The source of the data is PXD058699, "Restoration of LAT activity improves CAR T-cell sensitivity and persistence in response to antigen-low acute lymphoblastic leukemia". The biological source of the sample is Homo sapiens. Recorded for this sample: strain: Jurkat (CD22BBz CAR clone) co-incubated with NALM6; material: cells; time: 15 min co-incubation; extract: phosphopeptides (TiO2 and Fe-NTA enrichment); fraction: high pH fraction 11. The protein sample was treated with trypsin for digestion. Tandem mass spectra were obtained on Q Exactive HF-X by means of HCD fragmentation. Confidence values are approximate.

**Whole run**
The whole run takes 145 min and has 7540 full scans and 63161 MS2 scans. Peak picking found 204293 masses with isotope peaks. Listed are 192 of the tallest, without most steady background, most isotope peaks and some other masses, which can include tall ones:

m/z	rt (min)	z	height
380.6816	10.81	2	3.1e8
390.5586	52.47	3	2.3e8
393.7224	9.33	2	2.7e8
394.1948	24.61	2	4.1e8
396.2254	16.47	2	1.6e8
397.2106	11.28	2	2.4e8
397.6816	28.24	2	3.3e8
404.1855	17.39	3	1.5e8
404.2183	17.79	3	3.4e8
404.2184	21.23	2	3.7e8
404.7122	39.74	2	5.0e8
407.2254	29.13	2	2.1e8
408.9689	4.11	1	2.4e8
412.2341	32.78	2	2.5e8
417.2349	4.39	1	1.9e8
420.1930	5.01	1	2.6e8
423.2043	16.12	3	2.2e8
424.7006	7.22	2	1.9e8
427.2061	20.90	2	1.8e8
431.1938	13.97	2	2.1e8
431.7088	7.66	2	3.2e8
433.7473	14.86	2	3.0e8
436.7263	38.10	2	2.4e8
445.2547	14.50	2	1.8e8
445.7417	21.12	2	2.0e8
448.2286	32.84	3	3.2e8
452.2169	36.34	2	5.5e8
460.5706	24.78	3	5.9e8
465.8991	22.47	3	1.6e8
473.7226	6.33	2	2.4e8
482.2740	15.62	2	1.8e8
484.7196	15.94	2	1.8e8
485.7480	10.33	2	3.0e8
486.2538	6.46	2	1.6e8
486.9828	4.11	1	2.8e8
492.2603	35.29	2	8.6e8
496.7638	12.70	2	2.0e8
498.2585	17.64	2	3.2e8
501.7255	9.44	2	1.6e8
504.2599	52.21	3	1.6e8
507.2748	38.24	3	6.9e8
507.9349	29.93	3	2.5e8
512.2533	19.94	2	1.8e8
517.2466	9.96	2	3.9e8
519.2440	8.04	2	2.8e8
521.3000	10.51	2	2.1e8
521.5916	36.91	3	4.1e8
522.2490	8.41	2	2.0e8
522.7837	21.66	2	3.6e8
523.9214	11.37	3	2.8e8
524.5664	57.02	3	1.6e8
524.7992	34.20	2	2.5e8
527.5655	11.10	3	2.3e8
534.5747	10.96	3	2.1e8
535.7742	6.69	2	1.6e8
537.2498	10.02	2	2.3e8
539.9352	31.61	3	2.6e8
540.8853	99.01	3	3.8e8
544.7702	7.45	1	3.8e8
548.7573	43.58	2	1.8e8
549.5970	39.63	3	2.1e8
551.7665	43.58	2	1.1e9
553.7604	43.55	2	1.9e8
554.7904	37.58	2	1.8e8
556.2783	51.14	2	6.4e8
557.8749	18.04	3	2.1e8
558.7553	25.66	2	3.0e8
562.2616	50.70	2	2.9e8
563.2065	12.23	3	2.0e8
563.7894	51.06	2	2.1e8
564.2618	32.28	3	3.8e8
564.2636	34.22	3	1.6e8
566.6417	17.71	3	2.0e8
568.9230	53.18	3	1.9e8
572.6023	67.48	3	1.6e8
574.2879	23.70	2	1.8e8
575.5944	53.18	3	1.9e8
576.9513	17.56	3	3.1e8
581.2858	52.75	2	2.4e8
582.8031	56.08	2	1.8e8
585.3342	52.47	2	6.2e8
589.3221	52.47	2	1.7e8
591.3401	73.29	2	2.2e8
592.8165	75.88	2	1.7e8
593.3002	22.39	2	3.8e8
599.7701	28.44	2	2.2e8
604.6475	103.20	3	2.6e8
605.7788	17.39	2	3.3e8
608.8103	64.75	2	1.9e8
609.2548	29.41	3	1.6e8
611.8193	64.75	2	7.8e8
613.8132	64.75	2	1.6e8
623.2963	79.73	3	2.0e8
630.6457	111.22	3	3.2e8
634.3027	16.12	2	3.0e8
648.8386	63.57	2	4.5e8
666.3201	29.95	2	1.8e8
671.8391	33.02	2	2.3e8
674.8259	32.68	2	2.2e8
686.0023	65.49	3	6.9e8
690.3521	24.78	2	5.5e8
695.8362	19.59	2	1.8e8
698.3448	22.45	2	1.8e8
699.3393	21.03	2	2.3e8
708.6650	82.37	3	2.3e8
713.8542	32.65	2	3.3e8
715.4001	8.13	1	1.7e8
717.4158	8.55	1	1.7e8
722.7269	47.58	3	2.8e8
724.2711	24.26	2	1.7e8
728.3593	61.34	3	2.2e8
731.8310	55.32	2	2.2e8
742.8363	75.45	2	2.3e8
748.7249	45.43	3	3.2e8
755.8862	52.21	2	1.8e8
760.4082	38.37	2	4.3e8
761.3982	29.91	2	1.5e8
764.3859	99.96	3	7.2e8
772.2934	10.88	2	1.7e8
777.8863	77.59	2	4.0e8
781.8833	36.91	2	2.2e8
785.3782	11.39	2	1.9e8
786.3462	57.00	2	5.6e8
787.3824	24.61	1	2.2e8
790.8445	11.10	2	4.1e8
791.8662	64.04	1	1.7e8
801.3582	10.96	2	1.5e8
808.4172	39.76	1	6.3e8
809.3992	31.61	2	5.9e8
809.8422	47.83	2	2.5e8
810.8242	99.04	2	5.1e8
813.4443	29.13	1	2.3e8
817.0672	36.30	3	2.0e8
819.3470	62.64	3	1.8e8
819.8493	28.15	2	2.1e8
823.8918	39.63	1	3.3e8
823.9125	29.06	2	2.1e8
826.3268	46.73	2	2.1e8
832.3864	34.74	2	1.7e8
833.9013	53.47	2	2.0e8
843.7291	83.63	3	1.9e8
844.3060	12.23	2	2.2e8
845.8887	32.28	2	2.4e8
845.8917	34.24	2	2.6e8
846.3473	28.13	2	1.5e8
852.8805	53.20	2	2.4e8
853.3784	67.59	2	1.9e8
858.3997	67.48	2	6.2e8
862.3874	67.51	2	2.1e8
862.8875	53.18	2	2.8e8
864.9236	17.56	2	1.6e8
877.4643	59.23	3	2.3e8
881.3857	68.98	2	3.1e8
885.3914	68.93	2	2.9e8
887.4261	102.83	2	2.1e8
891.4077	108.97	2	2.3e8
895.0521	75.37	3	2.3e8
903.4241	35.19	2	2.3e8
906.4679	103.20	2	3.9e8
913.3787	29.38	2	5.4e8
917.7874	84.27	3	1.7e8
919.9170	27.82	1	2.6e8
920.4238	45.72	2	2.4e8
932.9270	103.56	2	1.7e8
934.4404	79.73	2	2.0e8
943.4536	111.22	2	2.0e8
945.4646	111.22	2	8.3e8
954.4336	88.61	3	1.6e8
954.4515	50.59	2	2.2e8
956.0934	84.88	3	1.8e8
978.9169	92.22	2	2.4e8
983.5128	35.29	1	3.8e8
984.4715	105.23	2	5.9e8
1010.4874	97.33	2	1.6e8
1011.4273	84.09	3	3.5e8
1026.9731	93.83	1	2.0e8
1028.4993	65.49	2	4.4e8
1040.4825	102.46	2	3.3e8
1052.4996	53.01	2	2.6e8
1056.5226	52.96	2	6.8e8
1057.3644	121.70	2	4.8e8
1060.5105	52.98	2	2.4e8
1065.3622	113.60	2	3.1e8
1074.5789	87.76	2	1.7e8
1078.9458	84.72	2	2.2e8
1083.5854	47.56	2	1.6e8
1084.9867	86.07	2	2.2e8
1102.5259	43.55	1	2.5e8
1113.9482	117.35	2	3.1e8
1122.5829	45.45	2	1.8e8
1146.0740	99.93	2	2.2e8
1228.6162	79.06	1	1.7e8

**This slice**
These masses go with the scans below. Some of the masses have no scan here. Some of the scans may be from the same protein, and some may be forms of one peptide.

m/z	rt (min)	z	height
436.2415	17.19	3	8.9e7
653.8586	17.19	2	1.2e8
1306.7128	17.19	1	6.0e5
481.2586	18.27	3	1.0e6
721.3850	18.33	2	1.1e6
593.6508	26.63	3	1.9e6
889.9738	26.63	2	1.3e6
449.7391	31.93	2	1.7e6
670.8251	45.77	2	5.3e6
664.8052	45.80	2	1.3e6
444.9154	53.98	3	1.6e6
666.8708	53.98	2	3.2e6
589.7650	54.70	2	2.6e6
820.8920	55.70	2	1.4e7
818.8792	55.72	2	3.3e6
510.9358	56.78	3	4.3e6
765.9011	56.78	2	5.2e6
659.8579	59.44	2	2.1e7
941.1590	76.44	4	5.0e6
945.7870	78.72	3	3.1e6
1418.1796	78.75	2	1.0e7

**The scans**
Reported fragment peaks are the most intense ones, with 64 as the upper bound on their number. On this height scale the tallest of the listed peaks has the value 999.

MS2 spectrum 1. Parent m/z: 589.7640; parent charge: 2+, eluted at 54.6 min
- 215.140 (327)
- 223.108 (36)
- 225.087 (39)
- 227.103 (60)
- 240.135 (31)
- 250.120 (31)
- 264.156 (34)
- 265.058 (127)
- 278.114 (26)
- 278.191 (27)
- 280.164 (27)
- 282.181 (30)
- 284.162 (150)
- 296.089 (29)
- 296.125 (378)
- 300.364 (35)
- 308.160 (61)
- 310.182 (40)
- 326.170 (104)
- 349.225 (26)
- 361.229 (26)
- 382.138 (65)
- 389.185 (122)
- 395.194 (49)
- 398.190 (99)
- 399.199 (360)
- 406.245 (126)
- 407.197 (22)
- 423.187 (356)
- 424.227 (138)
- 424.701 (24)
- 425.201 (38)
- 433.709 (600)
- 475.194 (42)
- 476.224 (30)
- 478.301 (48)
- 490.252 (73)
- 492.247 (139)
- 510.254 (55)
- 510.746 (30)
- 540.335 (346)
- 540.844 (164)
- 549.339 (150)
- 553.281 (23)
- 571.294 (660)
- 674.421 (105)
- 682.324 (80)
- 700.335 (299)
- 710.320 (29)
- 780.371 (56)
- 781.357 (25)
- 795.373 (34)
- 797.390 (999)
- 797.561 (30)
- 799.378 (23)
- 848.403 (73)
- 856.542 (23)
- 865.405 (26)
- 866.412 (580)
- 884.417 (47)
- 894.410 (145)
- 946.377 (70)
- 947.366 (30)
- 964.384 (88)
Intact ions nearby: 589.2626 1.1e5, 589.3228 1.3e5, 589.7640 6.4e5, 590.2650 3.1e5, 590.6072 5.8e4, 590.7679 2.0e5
Sequence: TLS(+79.97)PEFNER(+6.02)
Match probability: 99%
Matched peaks:
310.182: y2
424.227: y3
571.294: y4
700.335: y5
797.390: y6
399.199: y6^2
964.384: y7
215.140: b2
382.138: b3
407.197: y3-NH3
553.281: y4-H2O
682.324: y5-H2O
866.412: y7-H3PO4
946.377: y7-H2O
947.366: y7-NH3
433.709: y7-H3PO4^2
490.252: y8-H3PO4^2
284.162: b3-H3PO4
510.254: b5-H3PO4
227.103: internal-PE
265.058: internal-S(+79.97)P

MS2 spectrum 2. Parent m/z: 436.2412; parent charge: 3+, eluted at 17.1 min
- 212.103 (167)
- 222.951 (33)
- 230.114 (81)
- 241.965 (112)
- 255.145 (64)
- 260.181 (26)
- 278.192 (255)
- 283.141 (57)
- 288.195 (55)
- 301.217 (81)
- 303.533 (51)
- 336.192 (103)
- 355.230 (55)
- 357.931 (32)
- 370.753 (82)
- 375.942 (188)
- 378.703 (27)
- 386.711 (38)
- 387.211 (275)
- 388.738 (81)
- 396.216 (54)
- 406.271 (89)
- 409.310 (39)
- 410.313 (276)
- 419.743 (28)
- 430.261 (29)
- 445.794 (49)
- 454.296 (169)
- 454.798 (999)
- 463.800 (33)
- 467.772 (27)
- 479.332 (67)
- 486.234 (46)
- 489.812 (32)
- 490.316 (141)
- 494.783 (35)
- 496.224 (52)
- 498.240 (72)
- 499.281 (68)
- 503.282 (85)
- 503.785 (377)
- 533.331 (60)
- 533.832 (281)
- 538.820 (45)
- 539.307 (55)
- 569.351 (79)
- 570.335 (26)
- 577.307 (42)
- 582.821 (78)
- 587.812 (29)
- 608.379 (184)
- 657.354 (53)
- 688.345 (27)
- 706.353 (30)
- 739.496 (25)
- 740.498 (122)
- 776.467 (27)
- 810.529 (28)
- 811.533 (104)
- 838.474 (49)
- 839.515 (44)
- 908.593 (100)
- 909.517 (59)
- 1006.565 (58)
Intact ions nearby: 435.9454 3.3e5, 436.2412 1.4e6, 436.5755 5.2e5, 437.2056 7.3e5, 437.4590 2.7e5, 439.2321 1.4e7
Sequence: AASAPAK(+4.03)ES(+79.97)PR(+6.02)K(+4.03)
Match probability: 99%
Matched peaks:
410.313: y3
577.307: y4
706.353: y5
838.474: y6
419.743: y6^2
909.517: y7
1006.565: y8
503.785: y8^2
539.307: y9^2
582.821: y10^2
230.114: b3
479.332: y4-H3PO4
608.379: y5-H3PO4
688.345: y5-H2O
740.498: y6-H3PO4
370.753: y6-H3PO4^2
811.533: y7-H3PO4
406.271: y7-H3PO4^2
908.593: y8-H3PO4
454.798: y8-H3PO4^2
494.783: y8-H2O^2
490.316: y9-H3PO4^2
533.832: y10-H3PO4^2
569.351: y11-H3PO4^2
212.103: b3-H2O
283.141: b4-H2O
260.181: internal-PR(+6.02)
301.217: internal-PAK(+4.03)
430.261: internal-PAK(+4.03)E

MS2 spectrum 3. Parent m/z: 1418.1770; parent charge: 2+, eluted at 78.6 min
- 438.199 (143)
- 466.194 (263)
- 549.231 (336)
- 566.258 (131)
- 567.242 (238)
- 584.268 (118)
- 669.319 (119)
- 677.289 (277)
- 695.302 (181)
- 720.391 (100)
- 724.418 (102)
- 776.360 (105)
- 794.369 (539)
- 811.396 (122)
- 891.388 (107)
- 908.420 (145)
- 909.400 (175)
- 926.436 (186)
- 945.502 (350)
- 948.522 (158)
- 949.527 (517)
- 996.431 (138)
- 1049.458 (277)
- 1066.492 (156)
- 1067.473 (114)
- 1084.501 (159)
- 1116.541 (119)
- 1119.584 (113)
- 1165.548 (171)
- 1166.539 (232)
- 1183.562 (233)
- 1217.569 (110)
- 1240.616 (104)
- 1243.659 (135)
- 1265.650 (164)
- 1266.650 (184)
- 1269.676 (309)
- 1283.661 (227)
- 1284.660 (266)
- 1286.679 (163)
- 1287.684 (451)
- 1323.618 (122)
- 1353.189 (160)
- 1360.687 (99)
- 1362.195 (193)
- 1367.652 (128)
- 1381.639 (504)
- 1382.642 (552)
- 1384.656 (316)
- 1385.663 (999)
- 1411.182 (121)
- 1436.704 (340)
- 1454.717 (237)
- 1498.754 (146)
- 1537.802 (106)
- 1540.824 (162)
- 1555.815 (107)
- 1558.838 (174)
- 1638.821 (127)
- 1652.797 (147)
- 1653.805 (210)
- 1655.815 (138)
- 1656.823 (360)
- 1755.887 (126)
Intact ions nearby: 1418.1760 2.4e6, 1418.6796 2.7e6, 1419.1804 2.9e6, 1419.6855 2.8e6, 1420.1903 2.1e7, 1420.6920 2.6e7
Sequence: QEGPATQVDSAVGTLPATS(+79.97)PQSTSVQAK
Match probability: 85%
Also possible: QEGPATQVDSAVGTLPAT(+79.97)SPQSTSVQAK (5%)
Localization is not certain.
Matched peaks (first sequence):
720.391: y7
945.502: y9
1381.639: y13
1652.797: y16
584.268: b6
811.396: b8
1084.501: b11
1183.562: b12
1454.717: b15
1283.661: y13-H3PO4
466.194: b5-NH3
566.258: b6-H2O
567.242: b6-NH3
695.302: b7-NH3
794.369: b8-NH3
908.420: b9-H2O
909.400: b9-NH3
996.431: b10-NH3
1066.492: b11-H2O
1067.473: b11-NH3
1165.548: b12-H2O
1166.539: b12-NH3
1323.618: b14-H2O
1436.704: b15-H2O
1284.660: y13-H3PO4 iso1
1382.642: y13 iso1
1653.805: y16 iso1

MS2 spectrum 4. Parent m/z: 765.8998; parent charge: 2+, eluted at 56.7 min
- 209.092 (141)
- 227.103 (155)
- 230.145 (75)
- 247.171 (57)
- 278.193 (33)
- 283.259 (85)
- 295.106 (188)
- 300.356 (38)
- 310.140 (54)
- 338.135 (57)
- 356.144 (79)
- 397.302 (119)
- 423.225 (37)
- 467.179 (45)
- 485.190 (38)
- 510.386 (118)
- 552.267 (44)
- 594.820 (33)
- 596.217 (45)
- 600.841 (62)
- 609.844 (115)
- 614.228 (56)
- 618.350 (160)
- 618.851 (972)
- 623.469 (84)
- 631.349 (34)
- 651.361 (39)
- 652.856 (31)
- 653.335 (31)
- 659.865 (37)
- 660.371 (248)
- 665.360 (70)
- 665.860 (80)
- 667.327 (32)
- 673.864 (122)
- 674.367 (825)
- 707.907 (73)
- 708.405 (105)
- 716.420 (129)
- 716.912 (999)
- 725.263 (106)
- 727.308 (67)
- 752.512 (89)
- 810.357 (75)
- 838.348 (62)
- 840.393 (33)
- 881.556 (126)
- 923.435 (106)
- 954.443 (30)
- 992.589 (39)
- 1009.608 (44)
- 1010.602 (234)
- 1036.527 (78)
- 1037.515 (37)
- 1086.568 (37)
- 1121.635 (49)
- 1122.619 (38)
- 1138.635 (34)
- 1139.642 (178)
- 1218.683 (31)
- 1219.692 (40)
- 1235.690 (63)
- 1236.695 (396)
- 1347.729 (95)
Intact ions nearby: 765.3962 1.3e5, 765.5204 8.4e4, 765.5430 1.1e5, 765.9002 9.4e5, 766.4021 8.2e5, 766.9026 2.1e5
Sequence: LT(+79.97)PEEEEILNK(+4.03)K(+4.03)
Match probability: 99%
Matched peaks:
283.259: y2
397.302: y3
510.386: y4
623.469: y5
752.512: y6
881.556: y7
1010.602: y8
1139.642: y9
1236.695: y10
618.851: y10^2
295.106: b2
992.589: y8-H2O
1121.635: y9-H2O
1122.619: y9-NH3
1218.683: y10-H2O
609.844: y10-H2O^2
660.371: y11-H3PO4^2
423.225: b4-H3PO4
552.267: b5-H3PO4
810.357: b7-H3PO4
923.435: b8-H3PO4
1036.527: b9-H3PO4
716.912: prec-H3PO4^2
209.092: internal-PE-H2O
227.103: internal-PE
247.171: internal-NK(+4.03)
338.135: internal-PEE-H2O
356.144: internal-PEE
485.190: internal-PEEE
614.228: internal-PEEEE
1219.692: y10-H2O iso1

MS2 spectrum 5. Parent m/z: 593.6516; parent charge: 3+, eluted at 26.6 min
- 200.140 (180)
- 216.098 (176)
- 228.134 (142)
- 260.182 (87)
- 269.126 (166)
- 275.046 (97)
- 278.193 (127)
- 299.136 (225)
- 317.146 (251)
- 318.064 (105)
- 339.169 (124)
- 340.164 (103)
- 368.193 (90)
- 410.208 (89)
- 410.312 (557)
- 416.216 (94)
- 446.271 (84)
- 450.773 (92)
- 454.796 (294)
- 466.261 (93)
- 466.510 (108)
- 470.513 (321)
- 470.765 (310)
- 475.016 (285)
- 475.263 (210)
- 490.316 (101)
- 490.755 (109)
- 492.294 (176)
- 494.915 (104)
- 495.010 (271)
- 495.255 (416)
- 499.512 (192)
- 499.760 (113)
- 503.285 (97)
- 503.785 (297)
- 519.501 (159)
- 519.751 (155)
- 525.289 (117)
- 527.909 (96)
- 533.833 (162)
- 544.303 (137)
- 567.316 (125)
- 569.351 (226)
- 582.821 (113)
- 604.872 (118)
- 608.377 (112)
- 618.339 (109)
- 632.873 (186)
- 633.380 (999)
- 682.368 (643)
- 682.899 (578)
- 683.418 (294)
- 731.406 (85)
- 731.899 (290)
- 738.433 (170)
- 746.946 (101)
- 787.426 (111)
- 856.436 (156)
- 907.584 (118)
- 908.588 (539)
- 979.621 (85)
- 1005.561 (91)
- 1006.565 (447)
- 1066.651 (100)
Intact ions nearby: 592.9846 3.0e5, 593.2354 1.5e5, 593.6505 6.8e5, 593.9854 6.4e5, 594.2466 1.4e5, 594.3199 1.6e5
Compared with scan 2, this peptide measures about 472.23 Da heavier. Shared peaks include that scan's y3, y8, y8^2 and y10^2.
Sequence: TSQVGAASAPAK(+4.03)ES(+79.97)PR(+6.02)K(+4.03)
Match probability: 99%
Matched peaks:
410.312: y3
1006.565: y8
503.785: y8^2
582.821: y10^2
618.339: y11^2
682.368: y13^2
731.899: y14^2
317.146: b3
416.216: b4
608.377: y5-H3PO4
908.588: y8-H3PO4
454.796: y8-H3PO4^2
979.621: y9-H3PO4
490.316: y9-H3PO4^2
1066.651: y10-H3PO4
533.833: y10-H3PO4^2
569.351: y11-H3PO4^2
604.872: y12-H3PO4^2
633.380: y13-H3PO4^2
746.946: y15-H3PO4^2
787.426: y15-NH3^2
299.136: b3-H2O
200.140: internal-QV-CO
216.098: internal-SQ
228.134: internal-QV
260.182: internal-PR(+6.02)

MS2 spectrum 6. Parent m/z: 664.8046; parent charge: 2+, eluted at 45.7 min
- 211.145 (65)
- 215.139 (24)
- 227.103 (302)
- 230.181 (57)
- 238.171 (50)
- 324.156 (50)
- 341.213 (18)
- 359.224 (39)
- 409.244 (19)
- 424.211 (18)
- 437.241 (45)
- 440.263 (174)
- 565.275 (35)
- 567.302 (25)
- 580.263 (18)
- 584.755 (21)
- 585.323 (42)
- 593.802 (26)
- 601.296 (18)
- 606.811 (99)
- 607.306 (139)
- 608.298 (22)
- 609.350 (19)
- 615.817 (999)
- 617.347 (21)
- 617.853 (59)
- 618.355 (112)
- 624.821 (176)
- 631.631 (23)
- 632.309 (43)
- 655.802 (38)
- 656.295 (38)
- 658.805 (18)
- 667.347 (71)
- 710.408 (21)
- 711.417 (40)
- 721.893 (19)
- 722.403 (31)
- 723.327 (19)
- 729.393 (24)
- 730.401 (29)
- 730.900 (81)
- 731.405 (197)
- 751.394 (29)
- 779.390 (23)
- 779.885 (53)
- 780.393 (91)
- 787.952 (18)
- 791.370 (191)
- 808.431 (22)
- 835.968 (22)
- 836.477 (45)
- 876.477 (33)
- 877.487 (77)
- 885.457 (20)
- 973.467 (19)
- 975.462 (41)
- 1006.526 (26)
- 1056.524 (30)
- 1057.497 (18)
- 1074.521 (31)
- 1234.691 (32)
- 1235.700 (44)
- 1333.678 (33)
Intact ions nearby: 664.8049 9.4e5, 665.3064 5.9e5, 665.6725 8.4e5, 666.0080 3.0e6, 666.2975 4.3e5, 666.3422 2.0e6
Sequence: RTLS(+79.97)PEFNER
Match probability: 98%
Matched peaks:
565.275: y4
791.370: y6
973.467: y8-H3PO4
1074.521: y9-H3PO4
440.263: b4-H3PO4
1056.524: b9-H3PO4
615.817: prec-H3PO4^2
655.802: prec-H2O^2
656.295: prec-NH3^2

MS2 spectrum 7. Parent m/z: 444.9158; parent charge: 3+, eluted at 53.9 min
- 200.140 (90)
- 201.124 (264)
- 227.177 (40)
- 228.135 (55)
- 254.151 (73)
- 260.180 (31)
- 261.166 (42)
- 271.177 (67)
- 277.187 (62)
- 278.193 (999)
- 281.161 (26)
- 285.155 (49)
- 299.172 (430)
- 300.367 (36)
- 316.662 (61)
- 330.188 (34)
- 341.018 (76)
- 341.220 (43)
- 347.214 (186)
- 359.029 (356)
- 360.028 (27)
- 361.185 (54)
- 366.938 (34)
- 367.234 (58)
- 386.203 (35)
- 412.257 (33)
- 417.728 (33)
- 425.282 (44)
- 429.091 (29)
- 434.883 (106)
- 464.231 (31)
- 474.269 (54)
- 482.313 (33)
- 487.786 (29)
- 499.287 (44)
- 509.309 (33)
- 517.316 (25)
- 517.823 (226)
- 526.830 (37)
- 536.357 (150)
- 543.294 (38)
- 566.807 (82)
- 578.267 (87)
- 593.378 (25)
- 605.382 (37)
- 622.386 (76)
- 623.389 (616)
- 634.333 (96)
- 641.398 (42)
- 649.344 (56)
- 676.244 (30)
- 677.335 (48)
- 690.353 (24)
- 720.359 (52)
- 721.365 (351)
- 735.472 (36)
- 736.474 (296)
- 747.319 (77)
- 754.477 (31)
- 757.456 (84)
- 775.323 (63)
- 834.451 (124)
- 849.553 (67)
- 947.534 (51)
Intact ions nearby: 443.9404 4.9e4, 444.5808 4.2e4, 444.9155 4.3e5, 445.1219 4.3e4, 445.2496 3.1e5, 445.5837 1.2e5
Sequence: TVANLLSGK(+4.03)S(+79.97)PR(+6.02)
Match probability: 99%
Matched peaks:
278.193: y2
634.333: y5
721.365: y6
361.185: y6^2
834.451: y7
417.728: y7^2
947.534: y8
474.269: y8^2
566.807: y10^2
201.124: b2
386.203: b4
499.287: b5
260.180: y2-H2O
261.166: y2-NH3
347.214: y3-H3PO4
536.357: y5-H3PO4
623.389: y6-H3PO4
736.474: y7-H3PO4
849.553: y8-H3PO4
425.282: y8-H3PO4^2
517.823: y10-H3PO4^2
254.151: b3-H2O
412.257: prec-H3PO4^3
200.140: internal-NL-CO
227.177: internal-LL
228.135: internal-NL
285.155: internal-VAN
299.172: internal-ANL
341.220: internal-NLL

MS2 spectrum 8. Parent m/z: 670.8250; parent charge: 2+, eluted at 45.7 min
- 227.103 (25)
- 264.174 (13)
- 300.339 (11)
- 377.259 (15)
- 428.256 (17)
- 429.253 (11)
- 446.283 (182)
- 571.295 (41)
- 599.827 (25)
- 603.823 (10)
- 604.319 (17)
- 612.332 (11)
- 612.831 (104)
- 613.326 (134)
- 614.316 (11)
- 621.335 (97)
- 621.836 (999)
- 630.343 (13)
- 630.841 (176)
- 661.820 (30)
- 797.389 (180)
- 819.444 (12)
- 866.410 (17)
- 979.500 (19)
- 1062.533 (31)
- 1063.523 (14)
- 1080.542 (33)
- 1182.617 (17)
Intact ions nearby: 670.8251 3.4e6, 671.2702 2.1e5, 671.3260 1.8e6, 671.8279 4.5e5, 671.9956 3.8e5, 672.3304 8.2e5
Against scan 1, the neutral mass is about 162.12 Da heavier. Shared peaks include that scan's y4 and y6. Shifted by that mass: that scan's b2 to 377.259 (b3 here).
Sequence: R(+6.02)TLS(+79.97)PEFNER(+6.02)
Match probability: 99%
Matched peaks:
571.295: y4
797.389: y6
264.174: b2
377.259: b3
866.410: y7-H3PO4
979.500: y8-H3PO4
1080.542: y9-H3PO4
446.283: b4-H3PO4
819.444: b7-H3PO4
1062.533: b9-H3PO4
621.836: prec-H3PO4^2
661.820: prec-H2O^2
227.103: internal-PE

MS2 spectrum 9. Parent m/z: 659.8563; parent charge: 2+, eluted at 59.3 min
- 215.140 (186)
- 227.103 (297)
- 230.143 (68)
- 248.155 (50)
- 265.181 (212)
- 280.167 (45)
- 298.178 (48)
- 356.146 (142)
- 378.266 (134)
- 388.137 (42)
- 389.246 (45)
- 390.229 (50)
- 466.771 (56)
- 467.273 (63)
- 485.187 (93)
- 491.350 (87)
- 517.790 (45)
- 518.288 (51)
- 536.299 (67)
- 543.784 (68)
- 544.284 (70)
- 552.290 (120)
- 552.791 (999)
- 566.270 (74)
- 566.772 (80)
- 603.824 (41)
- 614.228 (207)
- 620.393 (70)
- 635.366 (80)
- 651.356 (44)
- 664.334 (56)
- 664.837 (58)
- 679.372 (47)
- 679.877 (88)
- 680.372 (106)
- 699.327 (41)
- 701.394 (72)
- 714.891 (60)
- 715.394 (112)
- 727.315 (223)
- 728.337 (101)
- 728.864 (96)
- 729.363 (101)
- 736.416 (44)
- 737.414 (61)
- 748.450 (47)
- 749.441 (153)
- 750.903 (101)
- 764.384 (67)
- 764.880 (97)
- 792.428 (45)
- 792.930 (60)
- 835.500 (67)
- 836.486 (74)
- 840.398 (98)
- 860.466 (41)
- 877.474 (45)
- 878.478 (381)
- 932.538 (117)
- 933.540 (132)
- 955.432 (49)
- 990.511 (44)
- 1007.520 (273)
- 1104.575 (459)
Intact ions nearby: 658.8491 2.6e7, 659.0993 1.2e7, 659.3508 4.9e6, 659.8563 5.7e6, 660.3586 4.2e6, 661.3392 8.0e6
Sequence: LTPEEEEILNK(+4.03)
Match probability: 99%
Matched peaks:
265.181: y2
378.266: y3
491.350: y4
620.393: y5
749.441: y6
878.478: y7
1007.520: y8
1104.575: y9
552.791: y9^2
215.140: b2
699.327: b6
248.155: y2-NH3
860.466: y7-H2O
543.784: y9-H2O^2
227.103: internal-PE
356.146: internal-PEE
388.137: internal-EEE
485.187: internal-PEEE
614.228: internal-PEEEE
727.315: internal-PEEEEI
544.284: y9-H2O^2 iso1

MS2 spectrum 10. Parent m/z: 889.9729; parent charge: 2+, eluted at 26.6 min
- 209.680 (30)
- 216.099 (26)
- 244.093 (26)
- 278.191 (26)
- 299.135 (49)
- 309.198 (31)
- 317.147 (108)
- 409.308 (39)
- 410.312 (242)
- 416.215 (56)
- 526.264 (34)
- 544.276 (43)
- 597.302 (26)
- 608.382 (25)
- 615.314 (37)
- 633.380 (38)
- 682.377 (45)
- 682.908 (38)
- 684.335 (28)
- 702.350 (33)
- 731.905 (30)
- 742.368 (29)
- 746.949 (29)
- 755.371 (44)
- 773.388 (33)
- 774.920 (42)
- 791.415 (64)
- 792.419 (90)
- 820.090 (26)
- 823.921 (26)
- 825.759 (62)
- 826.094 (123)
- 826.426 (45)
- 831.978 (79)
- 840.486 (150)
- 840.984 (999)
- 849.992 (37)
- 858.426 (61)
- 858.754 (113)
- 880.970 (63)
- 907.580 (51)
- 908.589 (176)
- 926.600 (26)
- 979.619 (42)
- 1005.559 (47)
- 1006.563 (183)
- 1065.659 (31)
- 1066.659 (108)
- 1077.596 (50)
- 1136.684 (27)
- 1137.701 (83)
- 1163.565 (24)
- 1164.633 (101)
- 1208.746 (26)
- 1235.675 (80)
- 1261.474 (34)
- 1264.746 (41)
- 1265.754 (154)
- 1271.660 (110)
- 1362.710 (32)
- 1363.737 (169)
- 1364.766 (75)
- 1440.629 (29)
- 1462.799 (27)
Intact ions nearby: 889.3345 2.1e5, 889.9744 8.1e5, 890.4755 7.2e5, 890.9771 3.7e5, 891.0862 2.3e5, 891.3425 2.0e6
The same neutral mass as scan 5, in a different charge state and at about the same time. Shared peaks include scan 5's b3, b4, y3, y8, y13^2 and y14^2.
Sequence: TSQVGAASAPAK(+4.03)ES(+79.97)PR(+6.02)K(+4.03)
Match probability: 99%
Matched peaks:
410.312: y3
1006.563: y8
1077.596: y9
1164.633: y10
1235.675: y11
1363.737: y13
682.377: y13^2
1462.799: y14
731.905: y14^2
317.147: b3
416.215: b4
544.276: b6
615.314: b7
702.350: b8
773.388: b9
608.382: y5-H3PO4
908.589: y8-H3PO4
979.619: y9-H3PO4
1066.659: y10-H3PO4
1137.701: y11-H3PO4
1208.746: y12-H3PO4
1265.754: y13-H3PO4
633.380: y13-H3PO4^2
682.908: y14-H3PO4^2
746.949: y15-H3PO4^2
299.135: b3-H2O
526.264: b6-H2O
597.302: b7-H2O
684.335: b8-H2O
755.371: b9-H2O
1271.660: b14-H3PO4
840.984: prec-H3PO4^2
880.970: prec-H2O^2
216.099: internal-SQ

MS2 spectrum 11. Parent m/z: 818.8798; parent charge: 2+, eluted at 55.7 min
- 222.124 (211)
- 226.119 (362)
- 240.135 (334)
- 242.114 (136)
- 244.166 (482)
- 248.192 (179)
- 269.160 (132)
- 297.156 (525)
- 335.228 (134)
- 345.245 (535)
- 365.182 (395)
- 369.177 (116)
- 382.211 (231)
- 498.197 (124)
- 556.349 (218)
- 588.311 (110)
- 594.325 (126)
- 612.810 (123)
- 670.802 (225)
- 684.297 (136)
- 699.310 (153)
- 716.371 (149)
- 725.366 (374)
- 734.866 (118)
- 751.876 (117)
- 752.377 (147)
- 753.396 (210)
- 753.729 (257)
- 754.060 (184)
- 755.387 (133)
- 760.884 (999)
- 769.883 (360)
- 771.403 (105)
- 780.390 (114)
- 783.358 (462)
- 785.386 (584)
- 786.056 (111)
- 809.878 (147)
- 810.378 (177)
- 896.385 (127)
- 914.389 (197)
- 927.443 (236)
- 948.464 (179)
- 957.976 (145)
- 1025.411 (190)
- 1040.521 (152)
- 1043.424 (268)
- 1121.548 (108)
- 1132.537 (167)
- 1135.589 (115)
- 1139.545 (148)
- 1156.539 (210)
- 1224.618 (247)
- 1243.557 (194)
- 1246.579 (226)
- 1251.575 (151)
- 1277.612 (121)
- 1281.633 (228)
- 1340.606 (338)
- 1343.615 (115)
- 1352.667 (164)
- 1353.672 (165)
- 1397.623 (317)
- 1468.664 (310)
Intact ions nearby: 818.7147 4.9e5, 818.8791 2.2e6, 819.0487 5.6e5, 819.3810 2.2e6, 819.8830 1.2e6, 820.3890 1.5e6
Sequence: APAGPSLEETSVSS(+79.97)PK
Match probability: 90%
Also possible: APAGPSLEETSVS(+79.97)SPK (5%)
Localization is not certain.
Matched peaks (first sequence):
244.166: y2
498.197: y4
684.297: y6
914.389: y8
1043.424: y9
1243.557: y11
1340.606: y12
670.802: y12^2
1397.623: y13
699.310: y13^2
1468.664: y14
783.358: y15^2
240.135: b3
297.156: b4
594.325: b7
1139.545: b12
896.385: y8-H2O
1025.411: y9-H2O
222.124: b3-H2O
1121.548: b12-H2O
269.160: a4
769.883: prec-H3PO4^2
809.878: prec-H2O^2
226.119: internal-PAG
242.114: internal-GPS
810.378: prec-H2O^2 iso1

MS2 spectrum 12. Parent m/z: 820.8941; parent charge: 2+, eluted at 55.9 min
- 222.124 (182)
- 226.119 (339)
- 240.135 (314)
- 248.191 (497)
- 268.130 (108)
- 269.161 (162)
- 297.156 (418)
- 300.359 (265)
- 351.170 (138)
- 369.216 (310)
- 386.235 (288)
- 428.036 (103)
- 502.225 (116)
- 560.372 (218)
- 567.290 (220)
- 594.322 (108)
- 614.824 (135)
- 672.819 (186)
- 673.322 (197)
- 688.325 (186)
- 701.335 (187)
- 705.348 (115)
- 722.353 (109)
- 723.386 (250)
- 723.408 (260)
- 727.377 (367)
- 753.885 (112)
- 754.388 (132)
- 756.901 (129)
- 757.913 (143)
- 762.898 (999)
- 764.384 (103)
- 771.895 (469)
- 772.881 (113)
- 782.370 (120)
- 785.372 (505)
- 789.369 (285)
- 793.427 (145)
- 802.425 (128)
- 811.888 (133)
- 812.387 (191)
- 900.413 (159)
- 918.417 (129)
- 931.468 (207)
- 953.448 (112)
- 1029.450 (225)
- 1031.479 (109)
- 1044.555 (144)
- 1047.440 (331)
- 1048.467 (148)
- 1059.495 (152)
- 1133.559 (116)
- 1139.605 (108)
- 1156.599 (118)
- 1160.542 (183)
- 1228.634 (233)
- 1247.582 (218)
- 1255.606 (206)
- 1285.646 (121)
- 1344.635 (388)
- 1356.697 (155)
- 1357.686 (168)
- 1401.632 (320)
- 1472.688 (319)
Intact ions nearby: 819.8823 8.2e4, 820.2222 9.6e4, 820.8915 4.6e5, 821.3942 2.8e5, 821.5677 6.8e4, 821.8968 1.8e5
Relative to scan 11, this peptide measures about 4.03 Da heavier. Recurring here: that scan's b3, b4 and b7. Shifted by that mass: that scan's y2 to 248.191, y4 to 502.225, y6 to 688.325, y8 to 918.417, y9 to 1047.440.
Sequence: APAGPSLEETSVSS(+79.97)PK(+4.03)
Match probability: 85%
Also possible: APAGPSLEETSVS(+79.97)SPK(+4.03) (15%)
Localization is not certain.
Matched peaks (first sequence):
248.191: y2
502.225: y4
688.325: y6
789.369: y7
918.417: y8
1047.440: y9
1160.542: y10
1247.582: y11
1344.635: y12
672.819: y12^2
1401.632: y13
701.335: y13^2
1472.688: y14
785.372: y15^2
240.135: b3
297.156: b4
594.322: b7
953.448: b10
900.413: y8-H2O
1029.450: y9-H2O
222.124: b3-H2O
705.348: b8-H2O
269.161: a4
771.895: prec-H3PO4^2
811.888: prec-H2O^2
812.387: prec-NH3^2
226.119: internal-PAG
673.322: y12^2 iso1

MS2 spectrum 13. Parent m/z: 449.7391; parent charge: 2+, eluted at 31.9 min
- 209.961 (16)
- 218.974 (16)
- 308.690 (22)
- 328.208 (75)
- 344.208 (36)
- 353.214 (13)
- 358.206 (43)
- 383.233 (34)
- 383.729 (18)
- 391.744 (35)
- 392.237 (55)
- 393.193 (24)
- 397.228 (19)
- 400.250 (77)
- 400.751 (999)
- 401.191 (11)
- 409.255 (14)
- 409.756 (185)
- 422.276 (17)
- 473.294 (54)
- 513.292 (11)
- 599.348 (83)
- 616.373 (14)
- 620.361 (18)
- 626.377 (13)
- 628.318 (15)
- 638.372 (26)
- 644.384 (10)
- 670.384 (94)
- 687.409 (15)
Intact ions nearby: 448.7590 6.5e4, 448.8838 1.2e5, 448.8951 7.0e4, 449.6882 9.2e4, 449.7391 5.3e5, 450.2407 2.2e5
Sequence: LAGR(+6.02)S(+79.97)FR(+6.02)
Match probability: 99%
Matched peaks:
328.208: y2
393.193: y6^2
397.228: y3-H3PO4
616.373: y5-H3PO4
308.690: y5-H3PO4^2
687.409: y6-H3PO4
344.208: y6-H3PO4^2
473.294: b5-H3PO4
620.361: b6-H3PO4
400.751: prec-H3PO4^2

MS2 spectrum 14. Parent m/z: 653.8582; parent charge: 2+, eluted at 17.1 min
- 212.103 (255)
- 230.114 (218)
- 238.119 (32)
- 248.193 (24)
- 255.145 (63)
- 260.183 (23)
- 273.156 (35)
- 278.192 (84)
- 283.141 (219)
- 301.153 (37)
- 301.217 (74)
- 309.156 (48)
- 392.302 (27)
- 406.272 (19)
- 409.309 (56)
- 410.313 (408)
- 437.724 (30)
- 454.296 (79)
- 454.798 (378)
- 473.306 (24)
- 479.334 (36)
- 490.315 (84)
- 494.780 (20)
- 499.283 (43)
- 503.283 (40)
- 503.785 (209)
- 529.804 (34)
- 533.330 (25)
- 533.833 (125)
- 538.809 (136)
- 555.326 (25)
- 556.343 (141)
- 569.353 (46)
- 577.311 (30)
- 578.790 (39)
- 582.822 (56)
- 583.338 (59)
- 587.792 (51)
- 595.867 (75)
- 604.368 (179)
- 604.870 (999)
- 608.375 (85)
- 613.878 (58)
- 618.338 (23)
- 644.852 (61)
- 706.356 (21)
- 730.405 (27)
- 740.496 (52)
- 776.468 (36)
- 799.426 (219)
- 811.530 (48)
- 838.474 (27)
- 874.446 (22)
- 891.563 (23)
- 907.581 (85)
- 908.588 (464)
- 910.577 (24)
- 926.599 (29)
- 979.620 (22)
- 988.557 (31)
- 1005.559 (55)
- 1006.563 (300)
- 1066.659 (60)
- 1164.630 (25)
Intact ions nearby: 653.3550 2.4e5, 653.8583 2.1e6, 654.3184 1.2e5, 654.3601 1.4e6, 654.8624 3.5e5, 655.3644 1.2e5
The same neutral mass as scan 2, at another charge and at about the same time. Shared peaks include that scan's b3, y3, y4, y5, y6, y8, y8^2 and y10^2.
Sequence: AASAPAK(+4.03)ES(+79.97)PR(+6.02)K(+4.03)
Match probability: 99%
Matched peaks:
410.313: y3
577.311: y4
706.356: y5
838.474: y6
1006.563: y8
503.785: y8^2
1164.630: y10
582.822: y10^2
618.338: y11^2
230.114: b3
301.153: b4
730.405: b8
578.790: b11^2
392.302: y3-H2O
479.334: y4-H3PO4
608.375: y5-H3PO4
740.496: y6-H3PO4
811.530: y7-H3PO4
406.272: y7-H3PO4^2
908.588: y8-H3PO4
988.557: y8-H2O
454.798: y8-H3PO4^2
494.780: y8-H2O^2
979.620: y9-H3PO4
490.315: y9-H3PO4^2
1066.659: y10-H3PO4
533.833: y10-H3PO4^2
569.353: y11-H3PO4^2
212.103: b3-H2O
283.141: b4-H2O
799.426: b9-H3PO4
529.804: b11-H3PO4^2
273.156: a4
604.870: prec-H3PO4^2
644.852: prec-H2O^2
260.183: internal-PR(+6.02)
301.217: internal-PAK(+4.03)

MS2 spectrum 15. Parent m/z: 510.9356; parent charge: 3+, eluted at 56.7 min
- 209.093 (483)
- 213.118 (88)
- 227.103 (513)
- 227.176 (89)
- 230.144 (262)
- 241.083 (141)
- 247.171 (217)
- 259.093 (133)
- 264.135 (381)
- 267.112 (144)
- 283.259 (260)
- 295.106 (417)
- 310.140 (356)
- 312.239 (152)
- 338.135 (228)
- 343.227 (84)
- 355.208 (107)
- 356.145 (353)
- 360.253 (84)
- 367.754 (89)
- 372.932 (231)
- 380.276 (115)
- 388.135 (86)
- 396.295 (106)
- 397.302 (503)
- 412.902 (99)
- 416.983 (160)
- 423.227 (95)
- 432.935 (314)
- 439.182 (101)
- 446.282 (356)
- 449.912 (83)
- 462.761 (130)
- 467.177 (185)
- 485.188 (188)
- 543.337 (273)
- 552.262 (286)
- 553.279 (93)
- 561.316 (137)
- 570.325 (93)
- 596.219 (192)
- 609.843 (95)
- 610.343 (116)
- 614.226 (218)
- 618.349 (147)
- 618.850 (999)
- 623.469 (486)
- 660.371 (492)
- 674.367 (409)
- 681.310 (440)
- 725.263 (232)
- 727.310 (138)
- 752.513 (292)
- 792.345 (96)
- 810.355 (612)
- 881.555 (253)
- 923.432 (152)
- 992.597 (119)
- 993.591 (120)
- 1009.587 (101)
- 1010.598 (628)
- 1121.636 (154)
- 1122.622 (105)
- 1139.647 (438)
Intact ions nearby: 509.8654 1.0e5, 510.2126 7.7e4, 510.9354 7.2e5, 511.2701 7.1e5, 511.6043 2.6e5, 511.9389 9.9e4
The same neutral mass as scan 4, in a different charge state and at about the same time. Recurring here: that scan's y2, y3, y5, y6, y7, y8, y9 and y10^2.
Sequence: LT(+79.97)PEEEEILNK(+4.03)K(+4.03)
Match probability: 99%
Matched peaks:
283.259: y2
397.302: y3
623.469: y5
312.239: y5^2
752.513: y6
881.555: y7
1010.598: y8
1139.647: y9
570.325: y9^2
618.850: y10^2
412.902: y10^3
295.106: b2
380.276: y3-NH3
367.754: y6-H2O^2
992.597: y8-H2O
1121.636: y9-H2O
1122.622: y9-NH3
561.316: y9-H2O^2
609.843: y10-H2O^2
610.343: y10-NH3^2
660.371: y11-H3PO4^2
423.227: b4-H3PO4
552.262: b5-H3PO4
681.310: b6-H3PO4
810.355: b7-H3PO4
923.432: b8-H3PO4
267.112: a2
209.093: internal-PE-H2O
227.103: internal-PE
227.176: internal-IL
241.083: internal-EE-H2O
247.171: internal-NK(+4.03)
259.093: internal-EE
338.135: internal-PEE-H2O
356.145: internal-PEE
360.253: internal-LNK(+4.03)
388.135: internal-EEE
485.188: internal-PEEE

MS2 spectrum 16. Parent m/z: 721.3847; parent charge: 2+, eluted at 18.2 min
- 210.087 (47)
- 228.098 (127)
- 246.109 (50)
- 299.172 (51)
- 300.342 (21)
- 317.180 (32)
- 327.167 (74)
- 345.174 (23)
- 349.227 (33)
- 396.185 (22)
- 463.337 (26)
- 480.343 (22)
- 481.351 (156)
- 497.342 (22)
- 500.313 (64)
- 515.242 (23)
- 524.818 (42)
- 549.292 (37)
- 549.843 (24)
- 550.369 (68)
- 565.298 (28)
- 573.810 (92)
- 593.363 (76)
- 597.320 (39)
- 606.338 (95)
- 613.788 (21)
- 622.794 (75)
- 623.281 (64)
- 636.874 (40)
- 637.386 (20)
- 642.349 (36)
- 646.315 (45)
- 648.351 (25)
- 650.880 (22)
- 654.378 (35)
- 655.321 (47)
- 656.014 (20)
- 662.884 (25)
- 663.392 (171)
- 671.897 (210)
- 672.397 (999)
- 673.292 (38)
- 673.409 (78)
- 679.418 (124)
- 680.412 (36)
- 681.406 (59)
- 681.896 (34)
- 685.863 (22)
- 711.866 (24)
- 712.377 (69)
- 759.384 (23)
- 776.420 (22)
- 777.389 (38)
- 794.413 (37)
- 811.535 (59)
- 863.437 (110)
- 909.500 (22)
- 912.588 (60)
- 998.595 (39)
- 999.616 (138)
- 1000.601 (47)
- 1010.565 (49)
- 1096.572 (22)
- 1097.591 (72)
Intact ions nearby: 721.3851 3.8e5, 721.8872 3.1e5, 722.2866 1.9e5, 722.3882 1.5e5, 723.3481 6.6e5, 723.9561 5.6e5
Sequence: ASSVSTK(+4.03)ES(+79.97)PAR(+6.02)K(+4.03)
Match probability: 99%
Matched peaks:
481.351: y4
648.351: y5
777.389: y6
909.500: y7
1010.565: y8
1097.591: y9
549.292: y9^2
642.349: y11^2
685.863: y12^2
246.109: b3
345.174: b4
794.413: b8
646.315: b12^2
463.337: y4-H2O
550.369: y5-H3PO4
679.418: y6-H3PO4
759.384: y6-H2O
811.535: y7-H3PO4
912.588: y8-H3PO4
999.616: y9-H3PO4
500.313: y9-H3PO4^2
549.843: y10-H3PO4^2
593.363: y11-H3PO4^2
636.874: y12-H3PO4^2
228.098: b3-H2O
327.167: b4-H2O
515.242: b6-H2O
776.420: b8-H2O
863.437: b9-H3PO4
597.320: b12-H3PO4^2
317.180: a4
672.397: prec-H3PO4^2
712.377: prec-H2O^2

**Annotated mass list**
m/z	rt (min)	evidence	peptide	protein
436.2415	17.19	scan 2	AASAPAK(+4.03)ES(+79.97)PR(+6.02)K(+4.03)	TCOF1
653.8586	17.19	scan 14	AASAPAK(+4.03)ES(+79.97)PR(+6.02)K(+4.03)	TCOF1
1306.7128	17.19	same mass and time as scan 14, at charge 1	AASAPAK(+4.03)ES(+79.97)PR(+6.02)K(+4.03)	TCOF1
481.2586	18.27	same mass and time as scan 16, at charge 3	ASSVSTK(+4.03)ES(+79.97)PAR(+6.02)K(+4.03)	TCOF1
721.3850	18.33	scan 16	ASSVSTK(+4.03)ES(+79.97)PAR(+6.02)K(+4.03)	TCOF1
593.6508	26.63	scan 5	TSQVGAASAPAK(+4.03)ES(+79.97)PR(+6.02)K(+4.03)	TCOF1
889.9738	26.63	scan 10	TSQVGAASAPAK(+4.03)ES(+79.97)PR(+6.02)K(+4.03)	TCOF1
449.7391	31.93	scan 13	LAGR(+6.02)S(+79.97)FR(+6.02)	ESYT1
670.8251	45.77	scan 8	R(+6.02)TLS(+79.97)PEFNER(+6.02)	ESYT1
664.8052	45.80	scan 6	RTLS(+79.97)PEFNER	ESYT1
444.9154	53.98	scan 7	TVANLLSGK(+4.03)S(+79.97)PR(+6.02)	TCOF1
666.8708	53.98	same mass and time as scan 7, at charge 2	TVANLLSGK(+4.03)S(+79.97)PR(+6.02)	TCOF1
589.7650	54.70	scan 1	TLS(+79.97)PEFNER(+6.02)	ESYT1
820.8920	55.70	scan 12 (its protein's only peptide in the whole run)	APAGPSLEETSVSS(+79.97)PK(+4.03) (site uncertain)	HEATR6 (rests on one peptide)
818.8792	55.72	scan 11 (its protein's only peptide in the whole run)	APAGPSLEETSVSS(+79.97)PK (site uncertain)	HEATR6 (rests on one peptide)
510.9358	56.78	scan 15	LT(+79.97)PEEEEILNK(+4.03)K(+4.03)	RPS8
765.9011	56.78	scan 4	LT(+79.97)PEEEEILNK(+4.03)K(+4.03)	RPS8
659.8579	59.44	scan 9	LTPEEEEILNK(+4.03)	RPS8
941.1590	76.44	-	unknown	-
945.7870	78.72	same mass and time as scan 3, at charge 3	QEGPATQVDSAVGTLPATS(+79.97)PQSTSVQAK (site uncertain)	a variant or close relative of TCOF1
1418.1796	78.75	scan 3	QEGPATQVDSAVGTLPATS(+79.97)PQSTSVQAK (site uncertain)	a variant or close relative of TCOF1

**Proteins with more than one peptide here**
- Scans 1, 6, 8 and 13: 3 peptides of Extended synaptotagmin-1 (ESYT1, Q9BSJ8). These scans cover residues 682-688 and 1031-1040 of its 1104 residues.
- Scans 2, 3, 5, 7, 10, 14 and 16: 5 peptides of Treacle protein (TCOF1, Q13428) or of its close relatives.
- Scans 4, 9 and 15: 2 peptides of Small ribosomal subunit protein eS8 (RPS8, P62241). These scans cover residues 129-140 of its 208 residues.